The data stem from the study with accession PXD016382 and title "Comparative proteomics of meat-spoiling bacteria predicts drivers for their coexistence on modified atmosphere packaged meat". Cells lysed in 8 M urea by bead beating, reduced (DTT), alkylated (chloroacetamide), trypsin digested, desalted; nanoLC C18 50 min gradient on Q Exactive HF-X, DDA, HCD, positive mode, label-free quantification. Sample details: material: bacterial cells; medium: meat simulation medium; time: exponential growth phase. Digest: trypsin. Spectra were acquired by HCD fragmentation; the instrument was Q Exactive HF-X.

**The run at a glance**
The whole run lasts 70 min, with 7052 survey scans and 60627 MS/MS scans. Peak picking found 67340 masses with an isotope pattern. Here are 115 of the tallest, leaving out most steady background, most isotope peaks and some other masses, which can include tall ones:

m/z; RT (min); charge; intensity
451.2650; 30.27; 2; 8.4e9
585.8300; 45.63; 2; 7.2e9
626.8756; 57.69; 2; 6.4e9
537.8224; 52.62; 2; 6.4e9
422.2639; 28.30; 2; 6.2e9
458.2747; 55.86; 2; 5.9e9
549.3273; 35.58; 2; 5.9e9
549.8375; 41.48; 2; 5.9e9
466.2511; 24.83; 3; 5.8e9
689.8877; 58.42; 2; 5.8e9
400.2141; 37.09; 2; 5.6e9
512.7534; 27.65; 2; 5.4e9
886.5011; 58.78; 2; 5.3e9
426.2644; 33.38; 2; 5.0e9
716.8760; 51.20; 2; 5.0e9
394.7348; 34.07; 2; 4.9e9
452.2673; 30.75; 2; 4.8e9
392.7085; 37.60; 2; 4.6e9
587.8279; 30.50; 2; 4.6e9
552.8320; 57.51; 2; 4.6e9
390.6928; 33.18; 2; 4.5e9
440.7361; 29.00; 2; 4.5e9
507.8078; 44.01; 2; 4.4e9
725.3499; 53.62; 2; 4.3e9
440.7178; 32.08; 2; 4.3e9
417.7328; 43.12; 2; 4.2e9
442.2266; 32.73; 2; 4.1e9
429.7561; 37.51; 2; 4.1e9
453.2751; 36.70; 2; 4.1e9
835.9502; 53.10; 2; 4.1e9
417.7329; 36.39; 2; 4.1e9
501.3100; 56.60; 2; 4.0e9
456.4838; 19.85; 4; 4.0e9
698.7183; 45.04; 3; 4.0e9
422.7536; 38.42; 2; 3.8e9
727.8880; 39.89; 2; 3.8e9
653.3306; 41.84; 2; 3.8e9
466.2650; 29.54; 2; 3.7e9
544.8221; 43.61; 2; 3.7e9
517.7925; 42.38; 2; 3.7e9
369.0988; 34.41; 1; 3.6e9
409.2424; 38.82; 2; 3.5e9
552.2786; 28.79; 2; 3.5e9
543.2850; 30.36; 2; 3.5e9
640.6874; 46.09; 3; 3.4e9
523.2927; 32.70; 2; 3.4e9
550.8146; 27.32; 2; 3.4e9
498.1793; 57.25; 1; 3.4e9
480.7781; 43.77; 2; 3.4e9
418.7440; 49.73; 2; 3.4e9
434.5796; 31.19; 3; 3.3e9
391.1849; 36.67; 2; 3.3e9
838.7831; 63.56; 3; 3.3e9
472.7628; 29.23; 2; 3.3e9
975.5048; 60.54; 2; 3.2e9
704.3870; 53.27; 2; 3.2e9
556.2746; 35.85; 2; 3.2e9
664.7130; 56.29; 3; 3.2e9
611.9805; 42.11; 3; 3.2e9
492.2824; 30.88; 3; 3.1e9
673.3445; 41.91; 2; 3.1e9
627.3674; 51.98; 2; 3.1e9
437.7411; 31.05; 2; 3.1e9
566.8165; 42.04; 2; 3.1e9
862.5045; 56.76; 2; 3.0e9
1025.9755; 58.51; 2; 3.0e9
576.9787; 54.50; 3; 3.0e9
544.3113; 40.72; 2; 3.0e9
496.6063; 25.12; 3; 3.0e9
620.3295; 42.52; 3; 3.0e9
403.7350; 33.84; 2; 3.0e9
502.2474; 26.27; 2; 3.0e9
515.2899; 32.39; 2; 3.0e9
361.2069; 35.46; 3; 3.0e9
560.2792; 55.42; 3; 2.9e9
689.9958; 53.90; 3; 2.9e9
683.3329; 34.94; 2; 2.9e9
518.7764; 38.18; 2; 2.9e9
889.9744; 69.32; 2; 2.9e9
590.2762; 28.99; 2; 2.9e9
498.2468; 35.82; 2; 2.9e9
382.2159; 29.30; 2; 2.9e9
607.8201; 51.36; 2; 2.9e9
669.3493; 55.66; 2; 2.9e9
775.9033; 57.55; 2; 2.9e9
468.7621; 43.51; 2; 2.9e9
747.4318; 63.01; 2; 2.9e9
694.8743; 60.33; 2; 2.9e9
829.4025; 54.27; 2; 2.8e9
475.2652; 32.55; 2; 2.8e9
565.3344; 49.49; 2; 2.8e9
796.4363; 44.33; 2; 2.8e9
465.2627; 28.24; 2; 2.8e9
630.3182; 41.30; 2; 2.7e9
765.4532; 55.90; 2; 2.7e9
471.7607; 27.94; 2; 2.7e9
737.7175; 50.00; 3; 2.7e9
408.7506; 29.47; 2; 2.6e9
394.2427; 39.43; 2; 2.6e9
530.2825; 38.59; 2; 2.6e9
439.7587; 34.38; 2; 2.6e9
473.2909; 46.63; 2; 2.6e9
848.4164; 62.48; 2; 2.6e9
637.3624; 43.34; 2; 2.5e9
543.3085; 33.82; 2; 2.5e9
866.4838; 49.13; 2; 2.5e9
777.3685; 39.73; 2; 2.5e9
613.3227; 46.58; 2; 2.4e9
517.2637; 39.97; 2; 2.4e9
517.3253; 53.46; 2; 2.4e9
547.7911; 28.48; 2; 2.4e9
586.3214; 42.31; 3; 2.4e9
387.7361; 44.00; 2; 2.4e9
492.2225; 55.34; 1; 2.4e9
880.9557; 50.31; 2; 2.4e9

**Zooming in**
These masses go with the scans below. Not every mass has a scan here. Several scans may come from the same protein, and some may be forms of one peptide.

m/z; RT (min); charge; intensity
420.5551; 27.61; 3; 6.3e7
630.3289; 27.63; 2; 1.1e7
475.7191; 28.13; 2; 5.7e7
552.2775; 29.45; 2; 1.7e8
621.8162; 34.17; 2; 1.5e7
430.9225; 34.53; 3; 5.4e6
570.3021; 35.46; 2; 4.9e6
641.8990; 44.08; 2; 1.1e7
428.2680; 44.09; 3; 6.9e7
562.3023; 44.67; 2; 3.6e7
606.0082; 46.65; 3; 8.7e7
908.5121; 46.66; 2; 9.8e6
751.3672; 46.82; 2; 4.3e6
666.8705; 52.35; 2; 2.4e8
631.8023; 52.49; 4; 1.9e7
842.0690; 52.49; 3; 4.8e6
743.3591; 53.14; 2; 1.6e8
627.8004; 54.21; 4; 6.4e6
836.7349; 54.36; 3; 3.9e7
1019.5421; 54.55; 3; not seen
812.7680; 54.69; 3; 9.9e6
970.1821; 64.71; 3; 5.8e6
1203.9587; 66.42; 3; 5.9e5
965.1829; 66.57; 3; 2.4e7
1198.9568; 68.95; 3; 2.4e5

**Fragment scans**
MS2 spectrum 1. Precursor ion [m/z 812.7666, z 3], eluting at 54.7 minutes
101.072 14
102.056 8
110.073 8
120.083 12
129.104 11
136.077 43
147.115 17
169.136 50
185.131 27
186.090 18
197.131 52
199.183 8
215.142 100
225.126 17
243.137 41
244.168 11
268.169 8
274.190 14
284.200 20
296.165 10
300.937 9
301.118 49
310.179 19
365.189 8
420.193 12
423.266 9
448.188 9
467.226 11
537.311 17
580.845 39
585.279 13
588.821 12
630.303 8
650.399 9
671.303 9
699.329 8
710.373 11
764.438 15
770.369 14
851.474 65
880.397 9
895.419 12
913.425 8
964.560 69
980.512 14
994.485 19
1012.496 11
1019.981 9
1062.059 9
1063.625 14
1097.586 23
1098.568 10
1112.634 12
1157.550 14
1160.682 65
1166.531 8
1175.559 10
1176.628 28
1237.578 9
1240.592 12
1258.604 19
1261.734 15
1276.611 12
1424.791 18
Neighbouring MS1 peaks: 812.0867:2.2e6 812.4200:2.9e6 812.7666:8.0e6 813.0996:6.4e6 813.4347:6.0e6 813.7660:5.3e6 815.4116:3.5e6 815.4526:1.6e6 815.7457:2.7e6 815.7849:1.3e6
Top hit: ELANGYQHVYTPVLSNLNLYK (prob. 0.99)
Protein: Threonine--tRNA ligase (thrS, A0AB35FYD6)
Explained peaks:
  215.142 a2
  964.560 y8
  1160.682 y10
  851.474 y7
  197.131 int. PV
  169.136 int. PV-CO
  136.077 immonium Y
  243.137 b2
  580.845 y10^2
  185.131 int. LA
  1097.586 y19^2
  310.179 y2
  994.485 b9-H2O
  1258.604 b11-H2O
  186.090 int. AN
  1424.791 y12
  537.311 y4
  225.126 b2-H2O
  147.115 y1
  764.438 y6
  1261.734 y11
  1063.625 y9
  101.072 immonium Q
  1157.550 b10-H2O
  895.419 b8-H2O
  1276.611 b11
  129.104 y1-H2O
  1012.496 b9
  467.226 b5-H2O
  296.165 b3-H2O
  1175.559 b10
  423.266 y3
  1062.059 y18^2
  650.399 y5
  110.073 immonium H
  102.056 a1
  913.425 b8
  630.303 b6-H2O

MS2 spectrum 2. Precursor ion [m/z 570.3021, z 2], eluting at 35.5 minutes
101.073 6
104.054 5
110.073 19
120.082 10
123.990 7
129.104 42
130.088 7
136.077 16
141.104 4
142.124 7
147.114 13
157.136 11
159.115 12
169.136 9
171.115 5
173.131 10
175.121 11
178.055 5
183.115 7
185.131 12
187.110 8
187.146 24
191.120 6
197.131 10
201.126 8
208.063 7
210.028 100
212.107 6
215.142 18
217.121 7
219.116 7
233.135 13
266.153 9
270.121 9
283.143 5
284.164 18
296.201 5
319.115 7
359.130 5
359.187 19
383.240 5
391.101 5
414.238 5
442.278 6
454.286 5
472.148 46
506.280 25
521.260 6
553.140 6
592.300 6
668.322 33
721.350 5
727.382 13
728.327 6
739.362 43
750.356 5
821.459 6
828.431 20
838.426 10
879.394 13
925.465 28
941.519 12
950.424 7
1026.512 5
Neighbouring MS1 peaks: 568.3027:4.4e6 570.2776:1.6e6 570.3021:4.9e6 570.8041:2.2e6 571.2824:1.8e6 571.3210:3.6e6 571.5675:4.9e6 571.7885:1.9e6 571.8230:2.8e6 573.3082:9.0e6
Top hit: LTSVAGAYW[+15.9949]R (prob. 0.70); alternatively another sequence or form (prob. 0.30)
Protein: Threonine--tRNA ligase (thrS, A0AB35FYD6), if the peptide is right
Explained peaks:
  739.362 y6
  668.322 y5
  925.465 y8
  187.146 a2
  359.187 y2-H2O
  215.142 b2
  284.164 b3-H2O
  136.077 immonium Y
  175.121 y1
  197.131 b2-H2O
  838.426 y7
  1026.512 y9

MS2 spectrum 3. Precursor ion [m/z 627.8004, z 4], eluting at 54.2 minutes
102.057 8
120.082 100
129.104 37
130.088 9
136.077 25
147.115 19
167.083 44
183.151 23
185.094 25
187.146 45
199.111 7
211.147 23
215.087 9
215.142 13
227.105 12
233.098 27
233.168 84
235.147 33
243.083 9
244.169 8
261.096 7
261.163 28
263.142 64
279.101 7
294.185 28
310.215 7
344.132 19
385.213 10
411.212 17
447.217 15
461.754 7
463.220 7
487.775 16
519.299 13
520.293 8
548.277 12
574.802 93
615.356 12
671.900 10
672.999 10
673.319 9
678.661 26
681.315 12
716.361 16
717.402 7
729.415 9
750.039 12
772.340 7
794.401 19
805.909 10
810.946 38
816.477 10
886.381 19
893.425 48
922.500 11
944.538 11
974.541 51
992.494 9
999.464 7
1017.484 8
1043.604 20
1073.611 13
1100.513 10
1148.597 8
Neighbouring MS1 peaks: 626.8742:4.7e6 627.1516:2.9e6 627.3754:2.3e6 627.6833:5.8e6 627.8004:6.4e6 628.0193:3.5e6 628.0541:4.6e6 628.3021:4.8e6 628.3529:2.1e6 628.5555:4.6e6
Top hit: EMTLNDGHTFVDPEKIEEEFK (prob. 0.90)
Protein: Threonine--tRNA ligase (thrS, A0AB35FYD6)
Explained peaks:
  120.082 immonium F
  574.802 y9^2
  129.104 y1-H2O
  294.185 y2
  233.098 a2
  678.661 y17^3
  794.401 y6
  147.115 y1
  344.132 b3-H2O
  716.361 y18^3
  681.315 y5
  750.039 y19^3
  922.500 y7
  805.909 y13^2
  130.088 y1-NH3
  243.083 b2-H2O
  1148.597 y9
  1017.484 y17^2
  102.057 a1
  461.754 y7^2
  261.096 b2

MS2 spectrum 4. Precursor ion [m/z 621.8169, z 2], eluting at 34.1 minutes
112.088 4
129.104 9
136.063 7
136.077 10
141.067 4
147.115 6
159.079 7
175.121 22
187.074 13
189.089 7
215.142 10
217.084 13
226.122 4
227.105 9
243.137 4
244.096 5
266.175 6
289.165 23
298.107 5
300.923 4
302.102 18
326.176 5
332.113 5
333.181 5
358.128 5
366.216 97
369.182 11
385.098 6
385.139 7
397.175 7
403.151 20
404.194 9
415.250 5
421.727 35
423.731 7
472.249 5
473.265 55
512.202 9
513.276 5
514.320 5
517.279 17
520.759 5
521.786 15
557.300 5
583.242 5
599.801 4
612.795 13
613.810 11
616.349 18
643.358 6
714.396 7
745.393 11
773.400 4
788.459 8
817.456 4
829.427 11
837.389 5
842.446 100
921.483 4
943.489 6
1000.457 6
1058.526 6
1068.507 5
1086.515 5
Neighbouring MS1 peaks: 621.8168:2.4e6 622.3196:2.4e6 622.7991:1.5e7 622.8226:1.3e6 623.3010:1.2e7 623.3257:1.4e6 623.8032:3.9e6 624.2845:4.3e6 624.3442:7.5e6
Top hit: [-17.0265]-QADVDAEVTRR (prob. 0.99)
Protein: Threonine--tRNA ligase (thrS, A0AB35FYD6)
Explained peaks:
  366.216 y6^2
  473.265 y8^2
  175.121 y1
  369.182 a4
  829.427 y7-NH3
  512.202 b5
  397.175 b4
  714.396 y6-NH3
  423.731 y7^2
  643.358 y5-NH3
  298.107 b3
  1068.507 b10
  583.242 b6
  415.250 y3-NH3
  514.320 y4-NH3
  112.088 immonium R-NH3
Probable second peptide in the scan: ADDTPEVIDNR, charge 2, m/z 622.80; its peaks: b2 187.074, y2 289.165, b3 302.102, b4 403.151, y3 404.194, y4 517.279, y5 616.349, y6 745.393, y7 842.446, y8 943.489, y9 1058.526

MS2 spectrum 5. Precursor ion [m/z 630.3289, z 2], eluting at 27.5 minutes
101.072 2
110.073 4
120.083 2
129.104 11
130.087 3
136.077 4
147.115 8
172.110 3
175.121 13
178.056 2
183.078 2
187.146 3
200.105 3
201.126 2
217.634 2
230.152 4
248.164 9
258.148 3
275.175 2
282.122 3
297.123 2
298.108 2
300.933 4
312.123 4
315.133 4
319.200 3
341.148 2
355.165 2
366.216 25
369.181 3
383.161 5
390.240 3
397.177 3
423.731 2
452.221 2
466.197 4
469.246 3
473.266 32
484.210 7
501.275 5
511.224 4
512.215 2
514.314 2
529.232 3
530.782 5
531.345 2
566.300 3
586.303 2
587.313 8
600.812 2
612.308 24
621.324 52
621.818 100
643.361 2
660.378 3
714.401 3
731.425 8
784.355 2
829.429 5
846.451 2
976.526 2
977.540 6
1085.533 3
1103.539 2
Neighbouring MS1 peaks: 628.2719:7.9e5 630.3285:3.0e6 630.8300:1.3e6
Relative to scan 4, the neutral mass is about 17.02 Da heavier. Recurring here: that scan's y1, y6^2, y7^2 and y8^2. Moved by the same mass: that scan's b3 to 315.133, b5 to 529.232, b10 to 1085.533.
Top hit: QADVDAEVTRR (prob. 0.99)
Protein: Threonine--tRNA ligase (thrS, A0AB35FYD6)
Explained peaks:
  621.818 precursor-NH3^2
  621.324 precursor-H2O^2
  473.266 y8^2
  366.216 y6^2
  175.121 y1
  731.425 y6
  530.782 y9^2
  829.429 y7-NH3
  511.224 b5-H2O
  315.133 b3
  660.378 y5
  397.177 b4-NH3
  529.232 b5
  1085.533 b10
  714.401 y6-NH3
  172.110 a2
  566.300 y10^2
  200.105 b2
  423.731 y7^2
  846.451 y7
  101.072 a1
  298.108 b3-NH3
  531.345 y4
  297.123 b3-H2O
  514.314 y4-NH3
  201.126 int. VT
  643.361 y5-NH3
  512.215 b5-NH3
  183.078 b2-NH3

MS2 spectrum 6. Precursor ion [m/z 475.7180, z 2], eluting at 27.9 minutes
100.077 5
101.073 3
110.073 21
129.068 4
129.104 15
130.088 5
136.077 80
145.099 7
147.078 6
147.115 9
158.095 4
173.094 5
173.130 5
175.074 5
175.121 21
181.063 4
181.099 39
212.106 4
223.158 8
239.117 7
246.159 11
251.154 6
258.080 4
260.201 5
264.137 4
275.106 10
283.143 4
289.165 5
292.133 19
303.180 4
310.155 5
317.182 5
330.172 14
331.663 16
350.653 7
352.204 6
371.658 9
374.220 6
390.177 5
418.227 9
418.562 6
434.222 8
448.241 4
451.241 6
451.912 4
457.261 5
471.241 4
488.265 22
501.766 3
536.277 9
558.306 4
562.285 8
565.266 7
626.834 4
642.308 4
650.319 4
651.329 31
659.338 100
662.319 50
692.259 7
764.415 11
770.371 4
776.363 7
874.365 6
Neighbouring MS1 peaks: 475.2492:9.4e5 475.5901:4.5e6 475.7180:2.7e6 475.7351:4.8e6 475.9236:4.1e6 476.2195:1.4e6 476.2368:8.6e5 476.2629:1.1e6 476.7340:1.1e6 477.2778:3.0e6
Top hit: SSNPMMQR (prob. 0.99)
Protein: Threonine--tRNA ligase (thrS, A0AB35FYD6)
Explained peaks:
  662.319 y5
  175.121 y1
  331.663 y5^2
  434.222 y3
  776.363 y6
  565.266 y4
  147.078 a2
  175.074 b2
  303.180 y2
  158.095 y1-NH3
  101.073 immonium Q

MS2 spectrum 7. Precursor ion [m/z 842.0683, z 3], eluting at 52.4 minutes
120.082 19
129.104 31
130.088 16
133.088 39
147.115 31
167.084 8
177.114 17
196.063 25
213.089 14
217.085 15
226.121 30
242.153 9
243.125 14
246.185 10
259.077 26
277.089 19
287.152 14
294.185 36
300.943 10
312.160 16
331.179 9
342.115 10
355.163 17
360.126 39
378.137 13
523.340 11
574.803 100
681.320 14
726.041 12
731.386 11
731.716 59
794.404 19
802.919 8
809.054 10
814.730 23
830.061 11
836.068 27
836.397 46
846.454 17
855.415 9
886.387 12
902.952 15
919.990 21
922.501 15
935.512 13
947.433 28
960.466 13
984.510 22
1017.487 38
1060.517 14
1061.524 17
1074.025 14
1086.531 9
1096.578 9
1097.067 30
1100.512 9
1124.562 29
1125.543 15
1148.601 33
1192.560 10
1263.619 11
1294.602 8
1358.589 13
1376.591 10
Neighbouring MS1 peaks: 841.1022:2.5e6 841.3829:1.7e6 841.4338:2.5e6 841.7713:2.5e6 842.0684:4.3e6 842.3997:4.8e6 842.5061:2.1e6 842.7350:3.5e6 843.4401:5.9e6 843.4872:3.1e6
Against scan 3, this peptide measures about 16.01 Da heavier. The peaks in common include that scan's y1, y2, y5, y6, y7, y9, y9^2 and y17^2.
Top hit: EM[+15.9949]TLNDGHTFVDPEKIEEEFK (prob. 0.99)
Protein: Threonine--tRNA ligase (thrS, A0AB35FYD6)
Explained peaks:
  574.803 y9^2
  836.397 precursor-NH3^3
  360.126 b3-H2O
  1017.487 y17^2
  294.185 y2
  1148.601 y9
  147.115 y1
  129.104 y1-H2O
  1124.562 y19^2
  836.068 precursor-H2O^3
  259.077 b2-H2O
  794.404 y6
  277.089 b2
  120.082 immonium F
  130.088 y1-NH3
  312.160 int. VDP
  922.501 y7
  902.952 y15^2
  1074.025 y18^2
  681.320 y5
  213.089 b2-CH4SO
  960.466 y16^2
  1358.589 b12-H2O
  378.137 b3
  1263.619 y10
  1376.591 b12

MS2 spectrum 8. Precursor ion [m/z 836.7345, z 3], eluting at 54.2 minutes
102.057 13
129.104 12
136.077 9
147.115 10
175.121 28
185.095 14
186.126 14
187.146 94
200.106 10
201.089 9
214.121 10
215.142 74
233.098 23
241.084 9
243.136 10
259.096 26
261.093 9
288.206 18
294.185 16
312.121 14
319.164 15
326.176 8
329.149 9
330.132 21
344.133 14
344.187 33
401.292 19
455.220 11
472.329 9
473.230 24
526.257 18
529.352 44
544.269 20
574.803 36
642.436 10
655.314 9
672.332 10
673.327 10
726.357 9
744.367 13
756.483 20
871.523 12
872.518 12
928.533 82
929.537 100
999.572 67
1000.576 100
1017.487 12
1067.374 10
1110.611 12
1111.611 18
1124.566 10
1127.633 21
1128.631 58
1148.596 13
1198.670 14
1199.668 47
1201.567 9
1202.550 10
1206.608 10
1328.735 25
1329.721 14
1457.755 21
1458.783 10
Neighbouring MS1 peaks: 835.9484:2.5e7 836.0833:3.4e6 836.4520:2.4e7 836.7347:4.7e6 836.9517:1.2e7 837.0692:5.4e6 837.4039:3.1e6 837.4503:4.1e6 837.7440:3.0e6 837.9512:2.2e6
The same neutral mass as scan 3, in a different charge state and at about the same time. Shared peaks include that scan's b2, y1, y2, y9, y9^2 and y17^2.
Top hit: EMTLNDGHTFVDPEKIEEEFK (prob. 0.90)
Protein: Threonine--tRNA ligase (thrS, A0AB35FYD6)
Explained peaks:
  574.803 y9^2
  233.098 a2
  294.185 y2
  344.133 b3-H2O
  1148.596 y9
  102.057 a1
  129.104 y1-H2O
  1017.487 y17^2
  147.115 y1
  261.093 b2
Probable second peptide in the scan: TLEEAQAGDNIGALLR, charge 2, m/z 835.95; its peaks: y1 175.121, b2 215.142, y2 288.206, b3 344.187, y3 401.292, y4 472.329, b4 473.230, y5 529.352, b5 544.269, y6 642.436, b6 672.332, y7 756.483, y9 928.533, y10 999.572, y11 1127.633, y12 1198.670

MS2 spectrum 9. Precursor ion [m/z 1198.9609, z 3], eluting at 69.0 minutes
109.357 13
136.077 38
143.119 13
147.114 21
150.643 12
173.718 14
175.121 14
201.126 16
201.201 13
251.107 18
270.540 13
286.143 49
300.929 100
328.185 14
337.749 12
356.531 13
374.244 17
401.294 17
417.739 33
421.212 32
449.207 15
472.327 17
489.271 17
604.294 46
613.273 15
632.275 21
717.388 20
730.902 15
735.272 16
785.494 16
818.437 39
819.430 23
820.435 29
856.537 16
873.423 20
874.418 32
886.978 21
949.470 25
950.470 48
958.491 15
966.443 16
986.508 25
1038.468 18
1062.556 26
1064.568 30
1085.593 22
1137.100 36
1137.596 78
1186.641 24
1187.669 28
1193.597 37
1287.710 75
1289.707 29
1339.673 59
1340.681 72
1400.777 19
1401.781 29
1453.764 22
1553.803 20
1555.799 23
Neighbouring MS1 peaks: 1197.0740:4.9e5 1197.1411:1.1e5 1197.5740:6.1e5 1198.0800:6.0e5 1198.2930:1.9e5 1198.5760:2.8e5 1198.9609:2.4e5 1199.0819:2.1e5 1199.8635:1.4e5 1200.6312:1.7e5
Top hit: LNDAYVGMNDIIPESGNFQLITTNDAEALALLR at M+3 (prob. 0.80); alternatively another sequence or form (prob. 0.20)
Protein: Threonine--tRNA ligase (thrS, A0AB35FYD6), if the peptide is right
Explained peaks:
  1137.596 y21^2 isotope
  1287.710 y12
  136.077 immonium Y
  1137.100 y21^2
  1401.781 y13 isotope
  1186.641 y11
  1085.593 y10
  1400.777 y13
  472.327 y4
  401.294 y3
  856.537 y8
  785.494 y7
  175.121 y1

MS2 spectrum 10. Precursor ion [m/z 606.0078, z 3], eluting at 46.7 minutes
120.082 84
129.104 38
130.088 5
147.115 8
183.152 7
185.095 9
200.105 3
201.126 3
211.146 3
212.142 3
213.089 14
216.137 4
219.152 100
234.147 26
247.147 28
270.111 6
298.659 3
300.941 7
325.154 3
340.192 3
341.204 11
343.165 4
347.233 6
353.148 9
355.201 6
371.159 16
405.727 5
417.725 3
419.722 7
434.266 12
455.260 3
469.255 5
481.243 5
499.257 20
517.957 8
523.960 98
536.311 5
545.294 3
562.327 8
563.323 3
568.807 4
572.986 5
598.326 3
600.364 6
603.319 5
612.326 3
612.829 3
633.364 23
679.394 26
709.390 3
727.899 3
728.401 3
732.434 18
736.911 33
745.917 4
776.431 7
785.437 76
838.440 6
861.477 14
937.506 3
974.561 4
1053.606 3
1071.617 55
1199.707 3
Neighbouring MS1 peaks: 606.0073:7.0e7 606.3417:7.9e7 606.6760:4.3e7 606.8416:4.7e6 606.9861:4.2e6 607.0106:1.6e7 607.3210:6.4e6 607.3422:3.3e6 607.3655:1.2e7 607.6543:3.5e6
Top hit: VFPDGTKPIEVAQSISK (prob. 0.99)
Protein: Threonine--tRNA ligase (thrS, A0AB35FYD6)
Explained peaks:
  219.152 a2
  523.960 y15^3
  120.082 immonium F
  785.437 y15^2
  1071.617 y10
  129.104 y1-H2O
  736.911 y14^2
  247.147 b2
  679.394 y13^2
  234.147 y2
  633.364 y6
  499.257 int. PDGTK
  732.434 y7
  371.159 int. PDGT
  213.089 int. PD
  861.477 y8
  434.266 y4
  185.095 int. PD-CO
  562.327 y5
  147.115 y1
  776.431 y15-H2O^2
  183.152 int. PI-CO
  600.364 y11^2
  270.111 int. PDG
  347.233 y3
  536.311 y10^2
  572.986 y16^3
  130.088 y1-NH3
  216.137 y2-H2O
  974.561 y9
  1199.707 y11
  1053.606 y10-H2O
  201.126 int. SI
  545.294 y5-NH3
  728.401 y14-NH3^2
  727.899 y14-H2O^2
  211.146 int. PI
  340.192 int. PIE
  200.105 int. AQ

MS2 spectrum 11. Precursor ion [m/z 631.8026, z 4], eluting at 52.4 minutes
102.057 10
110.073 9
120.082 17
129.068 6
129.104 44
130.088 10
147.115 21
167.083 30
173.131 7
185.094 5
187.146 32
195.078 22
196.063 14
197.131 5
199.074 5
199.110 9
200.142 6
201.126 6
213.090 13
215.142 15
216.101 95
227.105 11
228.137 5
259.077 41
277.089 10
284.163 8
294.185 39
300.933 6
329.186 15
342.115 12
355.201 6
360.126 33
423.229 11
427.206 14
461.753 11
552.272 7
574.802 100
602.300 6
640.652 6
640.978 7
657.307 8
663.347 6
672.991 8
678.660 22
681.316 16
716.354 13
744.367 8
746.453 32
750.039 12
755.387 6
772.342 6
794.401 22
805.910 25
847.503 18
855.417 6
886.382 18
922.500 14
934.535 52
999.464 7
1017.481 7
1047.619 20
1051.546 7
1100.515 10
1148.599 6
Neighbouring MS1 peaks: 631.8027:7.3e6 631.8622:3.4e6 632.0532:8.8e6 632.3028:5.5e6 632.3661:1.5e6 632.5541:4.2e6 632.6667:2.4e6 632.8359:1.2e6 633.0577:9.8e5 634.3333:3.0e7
Same neutral mass as scan 7, at another charge and at about the same time. Recurring here: that scan's y1, y2, y5, y6, y7, y9, y9^2 and y17^2.
Top hit: EM[+15.9949]TLNDGHTFVDPEKIEEEFK (prob. 0.99)
Protein: Threonine--tRNA ligase (thrS, A0AB35FYD6)
Explained peaks:
  574.802 y9^2
  129.104 y1-H2O
  259.077 b2-H2O
  294.185 y2
  360.126 b3-H2O
  187.146 int. TL-CO
  805.910 y13^2
  794.401 y6
  678.660 y17^3
  147.115 y1
  120.082 immonium F
  681.316 y5
  215.142 int. TL
  329.186 int. TLN
  922.500 y7
  716.354 y18^3
  213.090 b2-CH4SO
  750.039 y19^3
  227.105 int. PE
  423.229 y3
  461.753 y7^2
  102.057 a1
  130.088 y1-NH3
  277.089 b2
  110.073 immonium H
  199.110 int. PE-CO
  1051.546 y8
  1017.481 y17^2
  552.272 y4
  1148.599 y9
  602.300 y15^3
  640.652 y16^3
  355.201 int. PEK
  200.142 int. LN-CO
  755.387 y12^2
  197.131 int. TL-H2O
  228.137 int. LN

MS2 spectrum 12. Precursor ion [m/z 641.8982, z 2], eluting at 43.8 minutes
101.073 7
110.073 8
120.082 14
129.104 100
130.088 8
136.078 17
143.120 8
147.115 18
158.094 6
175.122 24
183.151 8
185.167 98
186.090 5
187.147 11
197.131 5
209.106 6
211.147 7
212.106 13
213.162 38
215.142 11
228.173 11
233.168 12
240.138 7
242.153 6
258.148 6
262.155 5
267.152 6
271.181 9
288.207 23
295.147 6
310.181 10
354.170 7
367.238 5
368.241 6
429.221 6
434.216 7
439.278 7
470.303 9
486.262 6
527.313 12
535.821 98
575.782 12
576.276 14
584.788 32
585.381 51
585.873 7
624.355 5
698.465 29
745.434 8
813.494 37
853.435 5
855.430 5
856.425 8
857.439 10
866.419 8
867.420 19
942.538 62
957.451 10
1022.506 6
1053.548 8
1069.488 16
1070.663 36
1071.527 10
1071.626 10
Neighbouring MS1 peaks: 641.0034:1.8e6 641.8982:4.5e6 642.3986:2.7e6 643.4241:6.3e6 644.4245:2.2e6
Top hit: IVKEDLPIISR (prob. 0.99)
Protein: Threonine--tRNA ligase (thrS, A0AB35FYD6)
Explained peaks:
  535.821 y9^2
  185.167 a2
  942.538 y8
  585.381 y5
  213.162 b2
  813.494 y7
  698.465 y6
  175.122 y1
  527.313 y9-NH3^2
  228.173 int. VK
  470.303 b4
  183.151 int. LP-CO
  211.147 int. LP
  240.138 int. KE-H2O
  486.262 int. KEDL
  158.094 y1-NH3
  258.148 int. KE
  262.155 y2

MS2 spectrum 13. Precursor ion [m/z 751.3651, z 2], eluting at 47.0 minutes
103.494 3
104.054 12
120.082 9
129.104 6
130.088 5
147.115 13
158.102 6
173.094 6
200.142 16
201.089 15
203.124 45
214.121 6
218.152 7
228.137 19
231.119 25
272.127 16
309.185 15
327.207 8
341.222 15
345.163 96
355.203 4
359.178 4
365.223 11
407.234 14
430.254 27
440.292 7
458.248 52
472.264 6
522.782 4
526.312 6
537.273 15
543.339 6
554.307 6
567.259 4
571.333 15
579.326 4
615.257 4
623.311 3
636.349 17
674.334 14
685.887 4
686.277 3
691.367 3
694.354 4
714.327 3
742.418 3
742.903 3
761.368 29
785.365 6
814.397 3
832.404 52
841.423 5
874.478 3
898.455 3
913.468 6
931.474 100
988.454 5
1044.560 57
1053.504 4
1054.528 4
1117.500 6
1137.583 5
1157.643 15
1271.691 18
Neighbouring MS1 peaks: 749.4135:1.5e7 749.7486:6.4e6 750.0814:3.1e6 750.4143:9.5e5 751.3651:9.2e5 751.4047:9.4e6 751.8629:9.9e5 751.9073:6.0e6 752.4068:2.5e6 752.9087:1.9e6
Top hit: AEALEM[+15.9949]FATDPYK (prob. 0.90)
Protein: Threonine--tRNA ligase (thrS, A0AB35FYD6)
Explained peaks:
  272.127 b3
  201.089 b2
  407.234 y3
  147.115 y1
  104.054 immonium M
  120.082 immonium F
  129.104 y1-H2O
  1117.500 y9
  173.094 a2
  130.088 y1-NH3
  841.423 y7
  988.454 y8
  694.354 y6
  1053.504 y9-CH4SO
  623.311 y5
Probable second peptide in the scan: MVNLIVASHGDFAK, charge 2, m/z 751.40; its peaks: y2 218.152, b2 231.119, b3 345.163, y3 365.223, b4 458.248, y5 537.273, b5 571.333, y6 674.334, y7 761.368, y8 832.404, y9 931.474, y10 1044.560, b11 1137.583, y11 1157.643, y12 1271.691

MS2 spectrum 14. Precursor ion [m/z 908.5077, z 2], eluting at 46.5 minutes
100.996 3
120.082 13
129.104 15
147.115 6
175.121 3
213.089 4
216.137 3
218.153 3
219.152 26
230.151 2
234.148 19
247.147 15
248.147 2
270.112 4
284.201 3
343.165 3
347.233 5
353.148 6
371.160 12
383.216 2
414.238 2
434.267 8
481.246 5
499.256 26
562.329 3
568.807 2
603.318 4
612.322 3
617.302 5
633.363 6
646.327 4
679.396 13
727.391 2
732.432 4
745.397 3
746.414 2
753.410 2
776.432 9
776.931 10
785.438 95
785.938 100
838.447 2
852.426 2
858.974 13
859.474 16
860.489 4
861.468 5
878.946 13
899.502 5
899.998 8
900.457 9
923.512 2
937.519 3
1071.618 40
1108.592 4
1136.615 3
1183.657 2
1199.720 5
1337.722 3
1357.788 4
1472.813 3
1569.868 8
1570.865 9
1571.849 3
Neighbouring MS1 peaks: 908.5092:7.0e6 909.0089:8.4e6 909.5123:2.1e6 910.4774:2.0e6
Same neutral mass as scan 10, in a different charge state and at about the same time. The peaks in common include scan 10's y4, y5, y6, y7, y10, y11, y13^2 and y15^2.
Top hit: VFPDGTKPIEVAQSISK (prob. 0.99)
Protein: Threonine--tRNA ligase (thrS, A0AB35FYD6)
Explained peaks:
  785.938 y15^2 isotope
  785.438 y15^2
  1071.618 y10
  219.152 a2
  499.256 int. PDGTK
  234.148 y2
  859.474 y16^2 isotope
  129.104 y1-H2O
  247.147 b2
  679.396 y13^2
  120.082 immonium F
  858.974 y16^2
  371.160 int. PDGT
  776.931 y15-NH3^2
  1570.865 y15 isotope
  776.432 y15-H2O^2
  434.267 y4
  1569.868 y15
  899.998 precursor-NH3^2
  147.115 y1
  633.363 y6
  617.302 b6
  1199.720 y11
  899.502 precursor-H2O^2
  347.233 y3
  213.089 int. PD
  1357.788 y13
  732.432 y7
  270.112 int. PDG
  216.137 y2-H2O
  562.329 y5
  745.397 b7
  937.519 b9-H2O
  1472.813 y14
  230.151 int. TK
  727.391 b7-H2O
  1183.657 b11

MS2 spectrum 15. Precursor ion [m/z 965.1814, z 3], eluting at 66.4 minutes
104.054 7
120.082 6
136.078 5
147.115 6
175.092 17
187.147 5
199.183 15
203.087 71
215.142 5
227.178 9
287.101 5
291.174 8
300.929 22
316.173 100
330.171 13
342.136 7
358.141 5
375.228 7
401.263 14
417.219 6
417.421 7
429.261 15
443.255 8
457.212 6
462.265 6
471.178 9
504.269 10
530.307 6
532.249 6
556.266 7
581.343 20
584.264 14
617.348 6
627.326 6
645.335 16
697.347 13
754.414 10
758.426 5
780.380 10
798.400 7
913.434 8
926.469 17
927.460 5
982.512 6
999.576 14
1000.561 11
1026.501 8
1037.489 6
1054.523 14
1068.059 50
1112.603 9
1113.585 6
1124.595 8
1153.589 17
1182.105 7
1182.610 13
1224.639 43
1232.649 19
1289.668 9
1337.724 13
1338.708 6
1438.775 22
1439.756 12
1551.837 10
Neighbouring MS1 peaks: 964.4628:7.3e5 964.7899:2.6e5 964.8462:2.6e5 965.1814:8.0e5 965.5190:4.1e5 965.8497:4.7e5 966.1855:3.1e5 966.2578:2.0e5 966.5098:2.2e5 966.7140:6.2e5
Top hit: MALITDLPEDEILTIAVQGDHIELDK at M+1 (prob. 0.99)
Protein: Threonine--tRNA ligase (thrS, A0AB35FYD6)
Explained peaks:
  316.173 b3
  203.087 b2
  1068.059 y19^2
  1224.639 y11
  1438.775 y13
  1232.649 y22^2
  175.092 a2
  1153.589 y10
  926.469 y8
  645.335 b6
  429.261 b4
  199.183 int. LI-CO
  401.263 a4
  584.264 int. PEDEI
  1054.523 y9
  330.171 int. ITD
  1337.724 y12
  1182.610 y21^2 isotope
  697.347 int. PEDEIL
  504.269 y4
  754.414 y6
  1551.837 y14
  227.178 int. LI
  471.178 int. PEDE
  443.255 int. LITD
  1124.595 y20^2
  1182.105 y21^2
  342.136 int. PED
  375.228 y3
  104.054 immonium M
  147.115 y1
  1037.489 y9-NH3
  617.348 y5
  530.307 b5
  627.326 b6-H2O
  215.142 int. IT
  758.426 b7
  187.147 int. IT-CO

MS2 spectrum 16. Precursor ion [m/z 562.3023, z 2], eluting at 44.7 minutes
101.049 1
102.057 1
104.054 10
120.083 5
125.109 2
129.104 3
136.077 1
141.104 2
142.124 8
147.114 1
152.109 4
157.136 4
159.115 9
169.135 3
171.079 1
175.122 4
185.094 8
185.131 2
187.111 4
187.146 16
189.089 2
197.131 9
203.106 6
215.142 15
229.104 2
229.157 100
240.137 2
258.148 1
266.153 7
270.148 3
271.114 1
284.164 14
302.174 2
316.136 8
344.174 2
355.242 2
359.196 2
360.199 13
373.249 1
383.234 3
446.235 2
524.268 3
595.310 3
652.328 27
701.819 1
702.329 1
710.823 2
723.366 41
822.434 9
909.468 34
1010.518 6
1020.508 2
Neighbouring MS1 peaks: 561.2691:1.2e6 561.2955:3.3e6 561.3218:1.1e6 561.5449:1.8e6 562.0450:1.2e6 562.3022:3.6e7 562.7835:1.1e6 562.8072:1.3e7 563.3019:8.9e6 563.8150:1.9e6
Top hit: LTSVAGAYWR (prob. 0.90)
Protein: Threonine--tRNA ligase (thrS, A0AB35FYD6)
Explained peaks:
  723.366 y6
  909.468 y8
  652.328 y5
  187.146 a2
  215.142 b2
  284.164 b3-H2O
  822.434 y7
  159.115 int. SV-CO
  197.131 b2-H2O
  1010.518 y9
  175.122 y1
  187.111 int. SV
  595.310 y4
  524.268 y3
  383.234 b4-H2O
  344.174 y2-NH3
  446.235 y8-H2O^2
  240.137 int. SVA-H2O
  359.196 int. TSVA
  189.089 int. TS
  302.174 b3
  258.148 int. SVA
  136.077 immonium Y
  171.079 int. TS-H2O

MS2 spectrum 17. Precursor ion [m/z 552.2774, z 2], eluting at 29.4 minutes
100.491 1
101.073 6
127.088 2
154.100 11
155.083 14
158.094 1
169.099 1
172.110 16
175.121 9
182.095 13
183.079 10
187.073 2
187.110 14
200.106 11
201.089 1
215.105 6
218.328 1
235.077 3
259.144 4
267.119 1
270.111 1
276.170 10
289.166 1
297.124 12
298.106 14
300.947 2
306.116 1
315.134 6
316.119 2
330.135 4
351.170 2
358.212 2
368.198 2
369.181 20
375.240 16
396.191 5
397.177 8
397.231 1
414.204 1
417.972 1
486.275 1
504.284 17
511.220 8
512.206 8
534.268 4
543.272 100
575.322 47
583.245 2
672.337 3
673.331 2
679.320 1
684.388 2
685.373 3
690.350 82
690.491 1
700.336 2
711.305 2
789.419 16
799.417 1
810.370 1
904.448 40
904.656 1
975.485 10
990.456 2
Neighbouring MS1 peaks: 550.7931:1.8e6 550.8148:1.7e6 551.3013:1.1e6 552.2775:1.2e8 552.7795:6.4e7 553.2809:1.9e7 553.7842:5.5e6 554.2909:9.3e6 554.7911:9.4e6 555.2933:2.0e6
Relative to scan 5, the neutral mass is about 156.10 Da lighter. Recurring here: scan 5's b2, b3 and y1. Moved by the same mass: scan 5's y4 to 375.240 (y3 here), y5 to 504.284 (y4 here), y6 to 575.322 (y5 here), y7 to 690.350 (y6 here).
Top hit: QADVDAEVTR (prob. 0.99)
Protein: Threonine--tRNA ligase (thrS, A0AB35FYD6)
Explained peaks:
  543.272 precursor-H2O^2
  690.350 y6
  575.322 y5
  904.448 y8
  504.284 y4
  789.419 y7
  172.110 a2
  375.240 y3
  187.110 int. DV-CO
  298.106 b3-NH3
  182.095 b2-H2O
  297.124 b3-H2O
  200.106 b2
  975.485 y9
  183.079 b2-NH3
  276.170 y2
  175.121 y1
  397.177 b4-NH3
  512.206 b5-NH3
  511.220 b5-H2O
  315.134 b3
  101.073 a1
  215.105 int. DV
  396.191 b4-H2O
  259.144 y2-NH3
  330.135 int. DVD
  672.337 y6-H2O
  316.119 int. DAE
  711.305 b7-H2O
  583.245 b6-NH3
  358.212 y3-NH3
  187.073 int. AD
  158.094 y1-NH3
  810.370 b8-H2O
  414.204 b4
  486.275 y4-H2O
  201.089 int. AE

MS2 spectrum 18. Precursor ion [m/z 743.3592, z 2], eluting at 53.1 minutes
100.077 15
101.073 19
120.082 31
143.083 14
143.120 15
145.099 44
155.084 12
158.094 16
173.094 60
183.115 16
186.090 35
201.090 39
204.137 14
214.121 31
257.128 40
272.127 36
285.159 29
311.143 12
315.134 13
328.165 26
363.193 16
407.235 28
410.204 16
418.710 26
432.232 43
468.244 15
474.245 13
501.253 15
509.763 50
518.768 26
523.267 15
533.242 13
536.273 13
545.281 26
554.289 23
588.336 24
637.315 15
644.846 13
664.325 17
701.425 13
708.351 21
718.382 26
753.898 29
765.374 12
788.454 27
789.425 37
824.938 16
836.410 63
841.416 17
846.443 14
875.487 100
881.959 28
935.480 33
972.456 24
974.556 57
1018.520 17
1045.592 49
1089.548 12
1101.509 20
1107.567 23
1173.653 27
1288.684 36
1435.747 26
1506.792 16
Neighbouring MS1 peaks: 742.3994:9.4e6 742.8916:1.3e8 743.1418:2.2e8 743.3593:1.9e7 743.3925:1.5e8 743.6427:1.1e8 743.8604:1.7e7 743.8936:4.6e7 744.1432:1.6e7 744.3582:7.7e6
Against scan 13, the neutral mass is about 16.01 Da lighter. The peaks in common include scan 13's b2, b3, y3 and y7. Shifted by that mass: that scan's y8 to 972.456, y9 to 1101.509.
Top hit: AEALEMFATDPYK (prob. 0.99)
Protein: Threonine--tRNA ligase (thrS, A0AB35FYD6)
Explained peaks:
  173.094 a2
  201.090 b2
  272.127 b3
  120.082 immonium F
  407.235 y3
  972.456 y8
  1101.509 y9
  841.416 y7
Probable second peptide in the scan: ATGGVHNAQVTAVNAAAFDQAVSSLRPMGK, charge 4, m/z 742.89; its peaks: y2 204.137, y4 432.232, b6 523.267, y5 588.336, b7 637.315, y6 701.425, b8 708.351, y7 788.454, b9 836.410, y8 875.487, b10 935.480, y9 974.556, y10 1045.592, b12 1107.567, y11 1173.653, y12 1288.684, y13 1435.747, y14 1506.792

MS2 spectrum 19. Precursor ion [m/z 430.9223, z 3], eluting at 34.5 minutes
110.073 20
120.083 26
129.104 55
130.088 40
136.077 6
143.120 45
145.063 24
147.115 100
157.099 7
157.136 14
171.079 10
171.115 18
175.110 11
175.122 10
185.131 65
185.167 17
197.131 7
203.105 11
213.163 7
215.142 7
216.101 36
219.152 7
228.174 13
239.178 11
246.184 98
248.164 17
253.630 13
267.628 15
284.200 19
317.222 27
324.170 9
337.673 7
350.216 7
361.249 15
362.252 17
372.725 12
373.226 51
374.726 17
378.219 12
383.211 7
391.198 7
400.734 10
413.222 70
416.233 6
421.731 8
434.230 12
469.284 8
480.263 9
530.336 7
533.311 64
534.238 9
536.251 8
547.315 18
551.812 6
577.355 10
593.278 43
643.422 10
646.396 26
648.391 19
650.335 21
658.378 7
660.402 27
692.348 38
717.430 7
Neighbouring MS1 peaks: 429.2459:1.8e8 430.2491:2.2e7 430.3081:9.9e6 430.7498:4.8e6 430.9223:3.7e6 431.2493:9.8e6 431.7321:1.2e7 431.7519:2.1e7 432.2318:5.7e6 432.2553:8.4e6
Top hit: HATSHLLAQALK at M+1 (prob. 0.99)
Protein: Threonine--tRNA ligase (thrS, A0AB35FYD6)
Explained peaks:
  147.115 y1
  129.104 y1-H2O
  130.088 y1-NH3
  110.073 immonium H
  267.628 b5^2
  643.422 y6
  324.170 b6^2
  480.263 b9^2
  530.336 y5
  416.233 b8^2

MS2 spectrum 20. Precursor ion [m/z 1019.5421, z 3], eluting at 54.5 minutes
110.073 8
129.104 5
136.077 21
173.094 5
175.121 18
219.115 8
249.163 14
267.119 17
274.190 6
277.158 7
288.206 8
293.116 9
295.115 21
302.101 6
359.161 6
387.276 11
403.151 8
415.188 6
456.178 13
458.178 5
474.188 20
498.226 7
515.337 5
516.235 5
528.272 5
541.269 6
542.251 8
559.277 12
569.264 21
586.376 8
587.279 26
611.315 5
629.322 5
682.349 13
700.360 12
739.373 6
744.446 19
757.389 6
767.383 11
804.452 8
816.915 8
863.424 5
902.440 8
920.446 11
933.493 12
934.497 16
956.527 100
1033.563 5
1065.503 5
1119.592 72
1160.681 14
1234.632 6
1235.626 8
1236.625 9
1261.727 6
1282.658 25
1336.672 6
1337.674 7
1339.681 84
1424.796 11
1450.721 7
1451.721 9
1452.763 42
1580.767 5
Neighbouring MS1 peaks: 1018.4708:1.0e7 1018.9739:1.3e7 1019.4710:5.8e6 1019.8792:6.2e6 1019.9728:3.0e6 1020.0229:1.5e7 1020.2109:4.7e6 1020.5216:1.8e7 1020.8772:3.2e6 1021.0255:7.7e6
Against scan 1, this peptide measures about 620.33 Da heavier. Recurring here: that scan's y10, y11 and y12.
Top hit: YITDKELANGYQHVYTPVLSNLNLYK (prob. 0.90)
Protein: Threonine--tRNA ligase (thrS, A0AB35FYD6)
Explained peaks:
  136.077 immonium Y
  934.497 b8
  1160.681 y10
  249.163 a2
  767.383 b13^2
  1424.796 y12
  816.915 b14^2
  110.073 immonium H
  277.158 b2
  1261.727 y11
  129.104 y1-H2O
Probable second peptide in the scan: ATADDILGYYPDGQATVLR, charge 2, m/z 1020.02; its peaks: b2 173.094, y1 175.121, y2 288.206, b4 359.161, y3 387.276, b5 474.188, b7 700.360, y7 744.446, b9 920.446, y9 956.527, y10 1119.592, y11 1282.658, y12 1339.681, y13 1452.763

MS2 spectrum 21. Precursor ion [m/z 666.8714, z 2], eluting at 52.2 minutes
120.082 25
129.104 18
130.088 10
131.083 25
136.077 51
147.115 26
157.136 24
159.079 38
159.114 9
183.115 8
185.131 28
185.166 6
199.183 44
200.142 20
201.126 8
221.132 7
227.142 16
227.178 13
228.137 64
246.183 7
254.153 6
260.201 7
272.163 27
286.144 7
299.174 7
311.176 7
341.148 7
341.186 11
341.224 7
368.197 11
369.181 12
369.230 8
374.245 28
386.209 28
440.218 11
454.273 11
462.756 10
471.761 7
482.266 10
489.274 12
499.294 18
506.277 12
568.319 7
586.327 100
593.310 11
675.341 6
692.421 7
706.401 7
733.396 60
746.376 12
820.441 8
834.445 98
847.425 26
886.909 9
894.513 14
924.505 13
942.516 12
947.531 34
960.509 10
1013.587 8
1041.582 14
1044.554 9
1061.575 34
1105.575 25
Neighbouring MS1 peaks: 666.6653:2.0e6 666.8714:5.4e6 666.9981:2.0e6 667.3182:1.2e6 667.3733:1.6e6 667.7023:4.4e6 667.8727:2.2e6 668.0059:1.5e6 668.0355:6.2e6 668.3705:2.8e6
Top hit: SALNLTFPDGAVK (prob. 0.99)
Protein: Threonine--tRNA ligase (thrS, A0AB35FYD6)
Explained peaks:
  586.327 y6
  834.445 y8
  228.137 int. LN
  733.396 y7
  159.079 b2
  947.531 y9
  1061.575 y10
  374.245 y4
  386.209 b4
  185.131 int. AL
  272.163 b3
  147.115 y1
  131.083 a2
  120.082 immonium F
  157.136 int. AL-CO
  200.142 int. LN-CO
  129.104 y1-H2O
  499.294 b5
  369.181 b4-NH3
  489.274 y5
  440.218 int. PDGAV
  368.197 b4-H2O
  130.088 y1-NH3
  482.266 b5-NH3
  1044.554 y10-NH3
  568.319 y6-H2O
  246.183 y2
  341.224 int. LNL
  341.148 int. PDGA
  299.174 int. ALN
  254.153 b3-H2O
Probable second peptide in the scan: ILGDLNINQGFK, charge 2, m/z 666.38; its peaks: b2 227.178, y5 593.310, y6 706.401, y7 820.441, y10 1105.575

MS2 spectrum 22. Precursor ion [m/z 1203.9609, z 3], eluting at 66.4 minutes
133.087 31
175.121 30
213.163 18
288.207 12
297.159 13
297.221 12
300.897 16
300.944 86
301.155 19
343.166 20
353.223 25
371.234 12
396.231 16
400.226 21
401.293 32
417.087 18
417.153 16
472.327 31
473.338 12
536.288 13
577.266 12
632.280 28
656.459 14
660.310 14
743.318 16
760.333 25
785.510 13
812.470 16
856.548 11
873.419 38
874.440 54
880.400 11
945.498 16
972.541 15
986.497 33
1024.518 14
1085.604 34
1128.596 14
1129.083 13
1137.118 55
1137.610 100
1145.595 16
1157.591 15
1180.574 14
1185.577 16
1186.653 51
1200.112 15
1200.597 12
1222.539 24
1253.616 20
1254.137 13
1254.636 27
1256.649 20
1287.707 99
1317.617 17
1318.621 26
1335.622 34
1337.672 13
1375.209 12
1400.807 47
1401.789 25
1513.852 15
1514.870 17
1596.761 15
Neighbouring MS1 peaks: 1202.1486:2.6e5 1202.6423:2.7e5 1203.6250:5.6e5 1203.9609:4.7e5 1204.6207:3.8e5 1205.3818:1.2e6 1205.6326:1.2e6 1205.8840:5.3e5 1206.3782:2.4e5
Top hit: LNDAYVGM[+15.9949]NDIIPESGNFQLITTNDAEALALLR at M+2 (prob. 0.85); alternatively LNDAYVGM[+15.9949]NDIIPESGN[+0.9840]FQLITTNDAEALALLR at M+1 (prob. 0.05)
Protein: Threonine--tRNA ligase (thrS, A0AB35FYD6)
Explained peaks (top candidate):
  1137.610 y21^2 isotope
  1287.707 y12
  1137.118 y21^2
  1186.653 y11
  1400.807 y13
  1335.622 b12
  1085.604 y10
  401.293 y3
  472.327 y4
  175.121 y1
  1318.621 b12-NH3
  1222.539 b11
  343.166 b3
  1317.617 b12-H2O
  812.470 y15-H2O^2
  1513.852 y14
  1128.596 y21-NH3^2
  656.459 y6
  785.510 y7
  288.207 y2
  577.266 b5
  856.548 y8
  880.400 b8

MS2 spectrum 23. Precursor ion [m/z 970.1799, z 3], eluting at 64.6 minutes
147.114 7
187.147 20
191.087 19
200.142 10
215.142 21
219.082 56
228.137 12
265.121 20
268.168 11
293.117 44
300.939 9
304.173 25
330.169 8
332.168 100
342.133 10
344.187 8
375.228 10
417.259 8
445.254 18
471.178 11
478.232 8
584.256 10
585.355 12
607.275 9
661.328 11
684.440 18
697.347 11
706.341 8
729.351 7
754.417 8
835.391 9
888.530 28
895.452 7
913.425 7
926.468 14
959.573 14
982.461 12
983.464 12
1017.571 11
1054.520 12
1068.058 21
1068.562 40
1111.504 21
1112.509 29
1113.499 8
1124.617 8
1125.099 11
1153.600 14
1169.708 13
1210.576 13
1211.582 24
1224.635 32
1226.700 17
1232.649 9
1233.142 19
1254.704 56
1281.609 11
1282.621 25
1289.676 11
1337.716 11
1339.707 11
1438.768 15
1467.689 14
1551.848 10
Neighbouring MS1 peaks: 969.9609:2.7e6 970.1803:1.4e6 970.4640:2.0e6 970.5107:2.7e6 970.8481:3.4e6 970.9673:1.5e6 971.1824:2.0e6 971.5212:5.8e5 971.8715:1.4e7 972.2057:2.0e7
Top hit: M[+15.9949]ALITDLPEDEILTIAVQGDHIELDK (prob. 0.99)
Protein: Threonine--tRNA ligase (thrS, A0AB35FYD6)
Explained peaks:
  332.168 b3
  219.082 b2
  1068.562 y19^2 isotope
  1224.635 y11
  304.173 a3
  1068.058 y19^2
  1233.142 y22^2 isotope
  191.087 a2
  445.254 b4
  1438.768 y13
  1153.600 y10
  926.468 y8
  1054.520 y9
  268.168 b3-CH4SO
  661.328 b6
  697.347 int. PEDEIL
  471.178 int. PEDE
  1337.716 y12
  1551.848 y14
  375.228 y3
  342.133 int. PED
  1232.649 y22^2
  417.259 a4
  330.169 int. ITD
  754.417 y6
  147.114 y1
Probable second peptide in the scan: TLEEGQAVEFEVETSDR, charge 2, m/z 969.96; its peaks: b2 215.142, b3 344.187, y4 478.232, y5 607.275, y6 706.341, b7 729.351, y7 835.391, y8 982.461, y9 1111.504, y10 1210.576, y11 1281.609

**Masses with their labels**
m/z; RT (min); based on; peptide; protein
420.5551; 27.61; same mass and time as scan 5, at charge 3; QADVDAEVTRR; thrS
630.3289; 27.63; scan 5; QADVDAEVTRR; thrS
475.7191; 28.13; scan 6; SSNPMMQR; thrS
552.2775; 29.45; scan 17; QADVDAEVTR; thrS
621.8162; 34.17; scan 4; [-17.0265]-QADVDAEVTRR; thrS
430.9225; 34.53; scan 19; HATSHLLAQALK at M+1; thrS
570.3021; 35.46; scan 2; LTSVAGAYW[+15.9949]R (uncertain); thrS, if the peptide is right
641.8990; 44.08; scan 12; IVKEDLPIISR; thrS
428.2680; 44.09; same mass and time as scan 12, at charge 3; IVKEDLPIISR; thrS
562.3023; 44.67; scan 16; LTSVAGAYWR; thrS
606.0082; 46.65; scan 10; VFPDGTKPIEVAQSISK; thrS
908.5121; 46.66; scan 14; VFPDGTKPIEVAQSISK; thrS
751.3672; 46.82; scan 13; AEALEM[+15.9949]FATDPYK; thrS
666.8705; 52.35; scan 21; SALNLTFPDGAVK; thrS
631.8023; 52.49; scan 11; EM[+15.9949]TLNDGHTFVDPEKIEEEFK; thrS
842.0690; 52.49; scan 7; EM[+15.9949]TLNDGHTFVDPEKIEEEFK; thrS
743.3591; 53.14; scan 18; AEALEMFATDPYK; thrS
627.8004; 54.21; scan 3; EMTLNDGHTFVDPEKIEEEFK; thrS
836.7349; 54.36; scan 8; EMTLNDGHTFVDPEKIEEEFK; thrS
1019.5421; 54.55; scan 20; YITDKELANGYQHVYTPVLSNLNLYK; thrS
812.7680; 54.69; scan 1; ELANGYQHVYTPVLSNLNLYK; thrS
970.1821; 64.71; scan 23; M[+15.9949]ALITDLPEDEILTIAVQGDHIELDK; thrS
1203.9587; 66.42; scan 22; LNDAYVGM[+15.9949]NDIIPESGNFQLITTNDAEALALLR at M+2; thrS
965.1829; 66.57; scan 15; MALITDLPEDEILTIAVQGDHIELDK at M+1; thrS
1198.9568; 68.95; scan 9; LNDAYVGMNDIIPESGNFQLITTNDAEALALLR at M+3 (uncertain); thrS, if the peptide is right

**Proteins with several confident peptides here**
- Scans 1, 3, 4, 5, 6, 7, 8, 10, 11, 12, 13, 14, 15, 16, 17, 18, 19, 20, 21, 22 and 23: 14 peptides of Threonine--tRNA ligase (thrS, A0AB35FYD6). These scans cover residues 2-31, 42-86, 133-143, 148-186, 201-210, 213-220, 229-239, 284-309 and 384-404 of its 655 residues. Scans 2 and 9 may belong here too.